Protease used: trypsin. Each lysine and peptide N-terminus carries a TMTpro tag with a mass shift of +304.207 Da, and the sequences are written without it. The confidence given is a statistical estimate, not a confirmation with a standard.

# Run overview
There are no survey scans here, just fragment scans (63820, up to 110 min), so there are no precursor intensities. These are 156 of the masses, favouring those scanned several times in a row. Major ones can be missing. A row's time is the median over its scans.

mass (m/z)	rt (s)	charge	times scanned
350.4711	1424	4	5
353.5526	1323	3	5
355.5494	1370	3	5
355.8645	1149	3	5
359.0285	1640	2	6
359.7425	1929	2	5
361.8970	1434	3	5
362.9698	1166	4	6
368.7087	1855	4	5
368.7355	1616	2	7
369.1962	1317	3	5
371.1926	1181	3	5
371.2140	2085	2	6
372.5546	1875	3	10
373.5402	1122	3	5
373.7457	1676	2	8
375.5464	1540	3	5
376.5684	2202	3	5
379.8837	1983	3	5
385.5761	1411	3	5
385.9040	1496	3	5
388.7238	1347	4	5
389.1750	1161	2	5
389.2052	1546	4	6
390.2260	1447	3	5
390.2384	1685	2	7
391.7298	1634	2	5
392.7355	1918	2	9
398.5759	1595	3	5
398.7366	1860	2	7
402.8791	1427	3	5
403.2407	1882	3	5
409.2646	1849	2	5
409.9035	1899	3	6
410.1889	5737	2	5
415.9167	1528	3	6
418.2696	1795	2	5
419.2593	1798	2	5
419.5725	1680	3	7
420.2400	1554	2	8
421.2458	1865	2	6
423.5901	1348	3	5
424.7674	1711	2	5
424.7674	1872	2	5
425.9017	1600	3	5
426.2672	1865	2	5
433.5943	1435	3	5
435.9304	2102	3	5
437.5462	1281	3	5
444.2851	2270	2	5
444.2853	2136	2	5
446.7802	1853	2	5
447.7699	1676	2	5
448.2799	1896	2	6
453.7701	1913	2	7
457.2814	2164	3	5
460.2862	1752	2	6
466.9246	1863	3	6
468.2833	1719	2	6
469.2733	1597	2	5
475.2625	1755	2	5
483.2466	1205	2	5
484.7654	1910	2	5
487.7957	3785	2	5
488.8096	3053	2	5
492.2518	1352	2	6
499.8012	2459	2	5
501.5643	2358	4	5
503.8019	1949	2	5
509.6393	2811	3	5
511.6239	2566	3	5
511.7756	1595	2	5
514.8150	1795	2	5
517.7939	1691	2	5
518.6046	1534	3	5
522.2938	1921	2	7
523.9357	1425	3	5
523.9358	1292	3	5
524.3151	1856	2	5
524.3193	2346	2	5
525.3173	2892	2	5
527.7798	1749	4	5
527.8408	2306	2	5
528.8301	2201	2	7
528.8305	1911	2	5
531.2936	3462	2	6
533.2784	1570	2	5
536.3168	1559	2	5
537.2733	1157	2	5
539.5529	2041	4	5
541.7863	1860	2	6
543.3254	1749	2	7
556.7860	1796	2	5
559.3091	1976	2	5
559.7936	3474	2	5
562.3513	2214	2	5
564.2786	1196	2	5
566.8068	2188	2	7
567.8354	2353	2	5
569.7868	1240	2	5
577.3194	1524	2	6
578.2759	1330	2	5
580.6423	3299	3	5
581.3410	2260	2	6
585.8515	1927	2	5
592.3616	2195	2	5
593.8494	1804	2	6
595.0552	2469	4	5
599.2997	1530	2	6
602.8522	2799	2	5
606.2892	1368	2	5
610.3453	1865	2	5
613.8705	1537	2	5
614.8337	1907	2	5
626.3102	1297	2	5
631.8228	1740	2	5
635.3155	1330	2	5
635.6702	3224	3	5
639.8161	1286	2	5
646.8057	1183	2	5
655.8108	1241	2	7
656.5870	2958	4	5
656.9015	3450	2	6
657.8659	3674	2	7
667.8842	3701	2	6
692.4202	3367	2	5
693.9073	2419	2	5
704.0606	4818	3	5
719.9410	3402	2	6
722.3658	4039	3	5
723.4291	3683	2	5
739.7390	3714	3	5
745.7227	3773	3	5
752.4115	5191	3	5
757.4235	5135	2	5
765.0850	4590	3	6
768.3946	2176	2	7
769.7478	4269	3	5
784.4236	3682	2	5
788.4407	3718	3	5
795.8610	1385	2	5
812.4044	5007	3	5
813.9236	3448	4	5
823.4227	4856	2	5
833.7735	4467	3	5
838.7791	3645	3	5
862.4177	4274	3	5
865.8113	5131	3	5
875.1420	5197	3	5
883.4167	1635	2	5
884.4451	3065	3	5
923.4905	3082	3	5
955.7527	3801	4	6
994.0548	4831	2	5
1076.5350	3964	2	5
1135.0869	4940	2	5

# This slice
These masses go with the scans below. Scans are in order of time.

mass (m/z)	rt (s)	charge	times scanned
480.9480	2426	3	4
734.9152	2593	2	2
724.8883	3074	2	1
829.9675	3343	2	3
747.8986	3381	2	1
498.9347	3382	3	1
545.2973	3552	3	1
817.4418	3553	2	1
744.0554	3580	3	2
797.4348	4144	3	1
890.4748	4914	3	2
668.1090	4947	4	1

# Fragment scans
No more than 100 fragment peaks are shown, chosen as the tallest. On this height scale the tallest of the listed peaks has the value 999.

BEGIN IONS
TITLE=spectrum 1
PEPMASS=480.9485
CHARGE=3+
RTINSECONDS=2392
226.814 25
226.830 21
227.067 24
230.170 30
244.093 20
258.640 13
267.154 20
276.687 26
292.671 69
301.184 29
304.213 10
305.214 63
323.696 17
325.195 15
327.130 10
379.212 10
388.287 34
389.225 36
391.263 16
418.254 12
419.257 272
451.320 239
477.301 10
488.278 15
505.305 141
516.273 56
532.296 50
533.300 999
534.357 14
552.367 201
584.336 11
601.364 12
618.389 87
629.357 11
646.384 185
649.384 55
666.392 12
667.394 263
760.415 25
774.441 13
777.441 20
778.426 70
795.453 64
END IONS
Proposed sequence: NNLQDTK (confident)
Identified fragments: y(1)+ 451.320, y(2)+ 552.367, y(2)++ 276.687, y(3)+ 667.394, y(4)+ 795.453, b(1)+ 419.257, b(2)+ 533.300, b(3)+ 646.384, b(4)+ 774.441, y(2)-H2O+ 534.357, y(3)-H2O+ 649.384, y(3)-H2O++ 325.195, y(4)-H2O+ 777.441, y(4)-NH3+ 778.426, y(4)-H2O++ 389.225, b(2)-NH3+ 516.273, b(3)-NH3+ 629.357, a(1)+ 391.263, a(2)+ 505.305, a(3)+ 618.389, internal QD 244.093, cleaved tag 305.214

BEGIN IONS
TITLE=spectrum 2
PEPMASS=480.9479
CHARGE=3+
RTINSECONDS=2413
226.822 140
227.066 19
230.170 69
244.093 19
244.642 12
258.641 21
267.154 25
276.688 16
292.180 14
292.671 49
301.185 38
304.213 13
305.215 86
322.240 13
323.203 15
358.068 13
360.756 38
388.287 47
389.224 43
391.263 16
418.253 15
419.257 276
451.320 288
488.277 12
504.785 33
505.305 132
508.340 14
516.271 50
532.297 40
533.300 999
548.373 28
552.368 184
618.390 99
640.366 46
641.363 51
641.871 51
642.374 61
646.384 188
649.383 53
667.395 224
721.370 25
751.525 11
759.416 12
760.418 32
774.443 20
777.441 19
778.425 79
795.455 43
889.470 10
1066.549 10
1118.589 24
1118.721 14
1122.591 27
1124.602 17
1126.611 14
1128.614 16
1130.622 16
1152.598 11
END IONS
Same precursor as scan 1 and at about the same time. Recurring here: scan 1's b(2)+, b(3)+, b(4)+, y(1)+, y(2)+, y(2)++, y(3)+ and y(4)+.
Proposed sequence: NNLQDTK (confident)
Identified fragments: y(1)+ 451.320, y(2)+ 552.368, y(2)++ 276.688, y(3)+ 667.395, y(4)+ 795.455, b(1)+ 419.257, b(2)+ 533.300, b(3)+ 646.384, b(4)+ 774.443, b(5)+ 889.470, y(3)-H2O+ 649.383, y(4)-H2O+ 777.441, y(4)-NH3+ 778.425, y(4)-H2O++ 389.224, b(2)-NH3+ 516.271, a(1)+ 391.263, a(2)+ 505.305, a(3)+ 618.390, internal QD 244.093, cleaved tag 305.215

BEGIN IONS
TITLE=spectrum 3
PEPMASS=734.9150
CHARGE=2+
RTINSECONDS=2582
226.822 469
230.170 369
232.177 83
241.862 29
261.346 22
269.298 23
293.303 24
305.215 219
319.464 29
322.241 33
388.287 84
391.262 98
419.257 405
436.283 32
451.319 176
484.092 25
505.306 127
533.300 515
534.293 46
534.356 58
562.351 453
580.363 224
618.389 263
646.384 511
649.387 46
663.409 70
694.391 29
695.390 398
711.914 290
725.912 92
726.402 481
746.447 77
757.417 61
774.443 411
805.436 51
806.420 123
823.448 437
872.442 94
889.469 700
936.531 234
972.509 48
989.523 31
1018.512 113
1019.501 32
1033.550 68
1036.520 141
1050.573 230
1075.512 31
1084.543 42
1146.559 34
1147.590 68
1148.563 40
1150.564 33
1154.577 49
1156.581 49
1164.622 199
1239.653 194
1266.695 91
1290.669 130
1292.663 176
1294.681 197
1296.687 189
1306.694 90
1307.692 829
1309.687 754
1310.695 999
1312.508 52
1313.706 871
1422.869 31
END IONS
Against scan 1, this peptide measures about 27.99 Da heavier. Recurring here: that scan's b(1)+, b(2)+, b(3)+, b(4)+ and y(1)+. Moved by the same mass: scan 1's y(2)+ to 580.363, y(3)+ to 695.390, y(4)+ to 823.448.
Proposed sequence: NNLQDT[Formyl]K (probable)
Identified fragments: y(1)+ 451.319, y(2)+ 580.363, y(3)+ 695.390, y(4)+ 823.448, y(5)+ 936.531, y(6)+ 1050.573, b(1)+ 419.257, b(2)+ 533.300, b(3)+ 646.384, b(4)+ 774.443, b(5)+ 889.469, b(6)+ 1018.512, y(2)-H2O+ 562.351, y(4)-H2O+ 805.436, y(4)-NH3+ 806.420, y(6)-NH3+ 1033.550, b(4)-NH3+ 757.417, b(5)-NH3+ 872.442, a(1)+ 391.262, a(2)+ 505.306, a(3)+ 618.389, a(4)+ 746.447, precursor-H2O++ 725.912, precursor-NH3++ 726.402, cleaved tag 305.215

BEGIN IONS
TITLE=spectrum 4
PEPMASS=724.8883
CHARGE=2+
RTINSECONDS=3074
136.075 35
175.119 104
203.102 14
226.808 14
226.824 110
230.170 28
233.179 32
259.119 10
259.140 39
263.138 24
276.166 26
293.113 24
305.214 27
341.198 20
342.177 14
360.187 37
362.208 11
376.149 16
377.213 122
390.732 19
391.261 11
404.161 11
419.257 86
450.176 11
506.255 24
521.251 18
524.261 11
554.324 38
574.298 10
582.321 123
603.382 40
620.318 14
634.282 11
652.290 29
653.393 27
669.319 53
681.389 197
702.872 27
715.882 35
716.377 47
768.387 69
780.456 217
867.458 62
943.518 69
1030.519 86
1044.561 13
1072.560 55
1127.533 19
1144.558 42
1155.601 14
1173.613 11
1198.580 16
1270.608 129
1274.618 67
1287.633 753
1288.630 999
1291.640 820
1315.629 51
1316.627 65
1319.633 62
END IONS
Proposed sequence: NYVVYETTR (confident)
Identified fragments: y(1)+ 175.119, y(2)+ 276.166, y(3)+ 377.213, y(4)+ 506.255, y(5)+ 669.319, y(6)+ 768.387, y(7)+ 867.458, y(8)+ 1030.519, b(1)+ 419.257, b(2)+ 582.321, b(3)+ 681.389, b(4)+ 780.456, b(5)+ 943.518, b(6)+ 1072.560, b(7)+ 1173.613, y(2)-NH3+ 259.140, y(3)-NH3+ 360.187, y(5)-NH3+ 652.290, b(7)-H2O+ 1155.601, a(1)+ 391.261, a(2)+ 554.324, a(3)+ 653.393, a(6)+ 1044.561, precursor-H2O++ 715.882, precursor-NH3++ 716.377, internal YVV 362.208, imm. Y 136.075, cleaved tag 305.214

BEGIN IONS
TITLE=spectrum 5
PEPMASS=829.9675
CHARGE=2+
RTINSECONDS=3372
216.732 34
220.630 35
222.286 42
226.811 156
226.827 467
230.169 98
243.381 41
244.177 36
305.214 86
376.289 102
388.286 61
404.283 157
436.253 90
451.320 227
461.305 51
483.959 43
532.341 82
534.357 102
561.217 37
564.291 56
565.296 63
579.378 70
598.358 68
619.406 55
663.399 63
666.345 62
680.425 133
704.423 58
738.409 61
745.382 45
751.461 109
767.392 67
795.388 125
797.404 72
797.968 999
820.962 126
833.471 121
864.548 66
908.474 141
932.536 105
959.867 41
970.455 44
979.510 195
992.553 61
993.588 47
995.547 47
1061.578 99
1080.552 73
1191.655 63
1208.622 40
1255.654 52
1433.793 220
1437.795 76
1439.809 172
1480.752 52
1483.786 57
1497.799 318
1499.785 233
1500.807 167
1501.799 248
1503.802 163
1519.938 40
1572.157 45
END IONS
Proposed sequence: METELATQK (confident)
Identified fragments: y(1)+ 451.320, y(2)+ 579.378, y(3)+ 680.425, y(4)+ 751.461, y(5)+ 864.548, y(6)+ 993.588, b(1)+ 436.253, b(2)+ 565.296, b(3)+ 666.345, b(4)+ 795.388, b(5)+ 908.474, b(6)+ 979.510, b(7)+ 1080.552, b(8)+ 1208.622, y(3)-NH3+ 663.399, a(4)+ 767.392, precursor-H2O++ 820.962, cleaved tag 305.214

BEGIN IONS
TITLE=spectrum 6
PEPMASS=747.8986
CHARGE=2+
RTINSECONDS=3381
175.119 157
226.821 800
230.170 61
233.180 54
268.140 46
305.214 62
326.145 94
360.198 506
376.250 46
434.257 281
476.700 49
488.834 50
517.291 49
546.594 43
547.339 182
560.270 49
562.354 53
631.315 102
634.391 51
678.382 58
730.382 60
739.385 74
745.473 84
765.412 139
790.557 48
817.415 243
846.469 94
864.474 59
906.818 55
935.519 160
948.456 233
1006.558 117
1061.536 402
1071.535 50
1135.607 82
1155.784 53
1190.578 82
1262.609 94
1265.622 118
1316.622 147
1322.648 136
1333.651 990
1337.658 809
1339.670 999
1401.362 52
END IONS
Proposed sequence: ELMSVAAEGQR (confident)
Identified fragments: y(1)+ 175.119, y(3)+ 360.198, y(6)+ 631.315, y(7)+ 730.382, y(8)+ 817.415, y(9)+ 948.456, y(10)+ 1061.536, b(1)+ 434.257, b(2)+ 547.339, b(3)+ 678.382, b(4)+ 765.412, b(5)+ 864.474, b(6)+ 935.519, b(7)+ 1006.558, b(8)+ 1135.607, b(5)-H2O+ 846.469, precursor-NH3++ 739.385, cleaved tag 305.214

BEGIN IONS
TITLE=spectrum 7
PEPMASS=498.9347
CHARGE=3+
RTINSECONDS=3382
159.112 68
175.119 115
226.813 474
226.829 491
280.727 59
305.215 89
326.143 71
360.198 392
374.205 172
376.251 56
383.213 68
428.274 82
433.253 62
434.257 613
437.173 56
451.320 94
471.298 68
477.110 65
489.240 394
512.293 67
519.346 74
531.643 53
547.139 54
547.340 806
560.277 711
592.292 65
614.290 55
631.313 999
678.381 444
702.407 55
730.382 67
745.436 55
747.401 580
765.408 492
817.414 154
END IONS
The same neutral mass as scan 6, at another charge and at about the same time. Recurring here: that scan's b(2)+, b(3)+, b(4)+, y(1)+, y(3)+, y(6)+, y(7)+ and y(8)+.
Proposed sequence: ELMSVAAEGQR (confident)
Identified fragments: y(1)+ 175.119, y(3)+ 360.198, y(4)+ 489.240, y(5)+ 560.277, y(6)+ 631.313, y(7)+ 730.382, y(8)+ 817.414, b(1)+ 434.257, b(2)+ 547.340, b(3)+ 678.381, b(4)+ 765.408, y(6)-NH3+ 614.290, b(4)-H2O+ 747.401, a(2)+ 519.346, cleaved tag 305.215

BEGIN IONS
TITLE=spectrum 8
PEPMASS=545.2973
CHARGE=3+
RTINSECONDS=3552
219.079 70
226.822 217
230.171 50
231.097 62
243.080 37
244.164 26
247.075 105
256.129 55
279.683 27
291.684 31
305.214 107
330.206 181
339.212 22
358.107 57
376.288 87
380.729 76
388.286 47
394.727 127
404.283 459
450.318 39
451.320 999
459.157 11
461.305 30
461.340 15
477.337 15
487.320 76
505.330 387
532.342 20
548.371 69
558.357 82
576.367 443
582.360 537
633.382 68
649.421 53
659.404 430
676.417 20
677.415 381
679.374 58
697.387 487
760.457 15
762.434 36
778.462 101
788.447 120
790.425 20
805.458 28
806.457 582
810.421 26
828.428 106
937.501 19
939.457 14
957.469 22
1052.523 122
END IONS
Proposed sequence: VTATEMDMK (confident)
Identified fragments: y(1)+ 451.320, y(2)+ 582.360, y(2)++ 291.684, y(3)+ 697.387, y(4)+ 828.428, y(5)+ 957.469, b(1)+ 404.283, b(2)+ 505.330, b(3)+ 576.367, b(4)+ 677.415, b(5)+ 806.457, b(6)+ 937.501, b(7)+ 1052.523, y(3)-H2O+ 679.374, y(4)-H2O+ 810.421, y(5)-H2O+ 939.457, b(2)-H2O+ 487.320, b(3)-H2O+ 558.357, b(4)-H2O+ 659.404, b(5)-H2O+ 788.447, a(1)+ 376.288, a(2)+ 477.337, a(3)+ 548.371, a(4)+ 649.421, a(5)+ 778.462, internal MD-CO 219.079, internal TE 231.097, internal MD 247.075, cleaved tag 305.214

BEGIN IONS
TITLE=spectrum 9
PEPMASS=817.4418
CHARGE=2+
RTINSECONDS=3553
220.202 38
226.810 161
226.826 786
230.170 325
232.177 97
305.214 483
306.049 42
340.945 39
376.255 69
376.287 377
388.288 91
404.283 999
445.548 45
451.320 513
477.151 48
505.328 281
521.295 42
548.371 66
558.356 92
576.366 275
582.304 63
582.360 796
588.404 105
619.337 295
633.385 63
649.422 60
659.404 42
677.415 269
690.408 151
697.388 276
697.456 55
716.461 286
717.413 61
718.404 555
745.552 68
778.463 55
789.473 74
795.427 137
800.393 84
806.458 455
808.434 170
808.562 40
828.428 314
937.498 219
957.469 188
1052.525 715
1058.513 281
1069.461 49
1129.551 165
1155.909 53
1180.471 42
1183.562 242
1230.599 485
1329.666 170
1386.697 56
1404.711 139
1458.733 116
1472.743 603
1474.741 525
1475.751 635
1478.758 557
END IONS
The same neutral mass as scan 8, in a different charge state and at about the same time. Shared peaks include scan 8's b(5)+, b(6)+, b(7)+, y(1)+, y(2)+, y(3)+, y(4)+ and y(5)+.
Proposed sequence: VTATEMDMK (confident)
Identified fragments: y(1)+ 451.320, y(2)+ 582.360, y(3)+ 697.388, y(4)+ 828.428, y(5)+ 957.469, y(6)+ 1058.513, y(7)+ 1129.551, y(8)+ 1230.599, b(1)+ 404.283, b(2)+ 505.328, b(3)+ 576.366, b(4)+ 677.415, b(5)+ 806.458, b(6)+ 937.498, b(7)+ 1052.525, b(8)+ 1183.562, b(3)-H2O+ 558.356, b(4)-H2O+ 659.404, a(1)+ 376.287, a(3)+ 548.371, a(4)+ 649.422, a(5)+ 778.463, precursor-H2O++ 808.434, cleaved tag 305.214

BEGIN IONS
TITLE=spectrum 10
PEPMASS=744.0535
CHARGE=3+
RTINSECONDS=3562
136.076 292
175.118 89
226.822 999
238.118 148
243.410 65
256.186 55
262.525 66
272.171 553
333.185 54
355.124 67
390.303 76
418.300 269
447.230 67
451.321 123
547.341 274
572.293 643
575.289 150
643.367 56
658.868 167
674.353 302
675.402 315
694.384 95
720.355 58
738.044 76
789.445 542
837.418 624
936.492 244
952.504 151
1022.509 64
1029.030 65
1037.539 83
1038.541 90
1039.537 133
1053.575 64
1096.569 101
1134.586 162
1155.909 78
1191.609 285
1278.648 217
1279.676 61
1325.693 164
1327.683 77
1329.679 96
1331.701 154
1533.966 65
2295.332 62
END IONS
Proposed sequence: IEQNYSGPTVYVQNASR (confident)
Identified fragments: y(1)+ 175.118, y(3)+ 333.185, y(4)+ 447.230, y(5)+ 575.289, y(6)+ 674.353, y(7)+ 837.418, y(8)+ 936.492, y(9)+ 1037.539, y(10)+ 1134.586, y(11)+ 1191.609, y(12)+ 1278.648, b(1)+ 418.300, b(2)+ 547.341, b(3)+ 675.402, b(4)+ 789.445, b(5)+ 952.504, b(6)+ 1039.537, b(7)+ 1096.569, b(6)-NH3+ 1022.509, a(1)+ 390.303, precursor-H2O+++ 738.044, imm. Y 136.076, y(9)+ 13C 1038.541

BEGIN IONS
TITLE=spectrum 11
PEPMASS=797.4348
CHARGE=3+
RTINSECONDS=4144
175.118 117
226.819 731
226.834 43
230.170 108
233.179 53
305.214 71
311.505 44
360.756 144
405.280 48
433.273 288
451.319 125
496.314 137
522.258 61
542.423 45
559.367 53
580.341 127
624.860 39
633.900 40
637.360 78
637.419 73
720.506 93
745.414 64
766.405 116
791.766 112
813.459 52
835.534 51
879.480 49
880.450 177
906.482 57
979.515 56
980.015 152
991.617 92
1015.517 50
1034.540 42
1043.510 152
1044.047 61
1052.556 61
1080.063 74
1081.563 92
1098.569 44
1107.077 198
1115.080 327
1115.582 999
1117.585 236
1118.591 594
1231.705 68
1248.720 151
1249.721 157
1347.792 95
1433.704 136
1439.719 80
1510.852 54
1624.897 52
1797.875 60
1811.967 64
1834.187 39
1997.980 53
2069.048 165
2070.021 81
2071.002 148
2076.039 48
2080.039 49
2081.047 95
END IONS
Proposed sequence: QFGENYVQEGVDKIR (confident)
Identified fragments: y(1)+ 175.118, y(3)+ 720.506, y(3)++ 360.756, y(4)+ 835.534, y(6)+ 991.617, y(6)++ 496.314, y(8)+ 1248.720, y(8)++ 624.860, y(9)+ 1347.792, y(10)+ 1510.852, y(11)+ 1624.897, y(14)++ 979.515, b(1)+ 433.273, b(2)+ 580.341, b(3)+ 637.360, b(4)+ 766.405, b(5)+ 880.450, b(6)+ 1043.510, y(8)-NH3+ 1231.705, a(1)+ 405.280, a(6)+ 1015.517, precursor-NH3+++ 791.766, cleaved tag 305.214, y(8)+ 13C 1249.721

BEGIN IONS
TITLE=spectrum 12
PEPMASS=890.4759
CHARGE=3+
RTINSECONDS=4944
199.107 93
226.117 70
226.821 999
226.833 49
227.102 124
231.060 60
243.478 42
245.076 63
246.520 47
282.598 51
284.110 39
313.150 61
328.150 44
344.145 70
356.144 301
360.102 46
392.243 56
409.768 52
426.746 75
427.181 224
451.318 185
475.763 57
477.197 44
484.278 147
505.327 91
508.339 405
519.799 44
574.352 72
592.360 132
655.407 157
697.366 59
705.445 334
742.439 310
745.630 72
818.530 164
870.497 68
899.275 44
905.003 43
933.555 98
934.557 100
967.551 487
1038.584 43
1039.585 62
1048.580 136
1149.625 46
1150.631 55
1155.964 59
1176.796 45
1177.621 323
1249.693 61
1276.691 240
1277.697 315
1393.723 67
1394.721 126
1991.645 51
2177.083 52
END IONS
Proposed sequence: SLSLLDDEVPEEAPQSFGK (confident)
Identified fragments: y(1)+ 451.318, y(2)+ 508.339, y(3)+ 655.407, y(4)+ 742.439, y(5)+ 870.497, y(6)+ 967.551, y(6)++ 484.278, y(7)+ 1038.584, y(7)++ 519.799, y(10)+ 1393.723, y(10)++ 697.366, b(1)+ 392.243, b(2)+ 505.327, b(3)+ 592.360, b(4)+ 705.445, b(5)+ 818.530, b(6)+ 933.555, b(7)+ 1048.580, b(8)+ 1177.621, b(9)+ 1276.691, y(5)-H2O++ 426.746, y(6)-NH3++ 475.763, y(8)-H2O+ 1149.625, b(3)-H2O+ 574.352, internal PE-CO 199.107, internal PQ 226.117, internal PE 227.102, internal DD 231.060, internal DE 245.076, internal PQS 313.150, internal LDD 344.145, internal PEE 356.144, internal DDE 360.102, internal PEEA 427.181, b(6)+ 13C 934.557, y(8)-H2O+ 13C 1150.631, b(9)+ 13C 1277.697

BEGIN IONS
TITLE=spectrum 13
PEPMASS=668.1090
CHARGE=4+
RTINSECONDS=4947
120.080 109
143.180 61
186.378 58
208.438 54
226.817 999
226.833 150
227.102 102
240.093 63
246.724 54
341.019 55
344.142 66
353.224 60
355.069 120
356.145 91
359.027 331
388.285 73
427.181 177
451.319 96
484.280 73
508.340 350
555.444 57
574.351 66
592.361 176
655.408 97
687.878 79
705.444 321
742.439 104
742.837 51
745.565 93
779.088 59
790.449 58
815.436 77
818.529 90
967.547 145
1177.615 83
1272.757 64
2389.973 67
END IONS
The same neutral mass as scan 12, in a different charge state and at about the same time. Shared peaks include scan 12's b(5)+, b(8)+, y(1)+, y(2)+, y(3)+, y(4)+, y(6)+ and y(6)++.
Proposed sequence: SLSLLDDEVPEEAPQSFGK (confident)
Identified fragments: y(1)+ 451.319, y(2)+ 508.340, y(3)+ 655.408, y(4)+ 742.439, y(6)+ 967.547, y(6)++ 484.280, b(3)+ 592.361, b(4)+ 705.444, b(5)+ 818.529, b(8)+ 1177.615, b(3)-H2O+ 574.351, internal LDD 344.142, internal PEE 356.145, internal PEEA 427.181, imm. F 120.080

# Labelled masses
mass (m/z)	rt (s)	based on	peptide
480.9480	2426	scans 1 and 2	NNLQDTK
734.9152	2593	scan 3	NNLQDT[Formyl]K
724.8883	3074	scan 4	NYVVYETTR
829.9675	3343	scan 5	METELATQK
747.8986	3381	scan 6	ELMSVAAEGQR
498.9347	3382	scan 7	ELMSVAAEGQR
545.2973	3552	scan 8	VTATEMDMK
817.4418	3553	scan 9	VTATEMDMK
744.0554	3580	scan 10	IEQNYSGPTVYVQNASR
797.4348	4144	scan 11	QFGENYVQEGVDKIR
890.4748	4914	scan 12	SLSLLDDEVPEEAPQSFGK
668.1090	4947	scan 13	SLSLLDDEVPEEAPQSFGK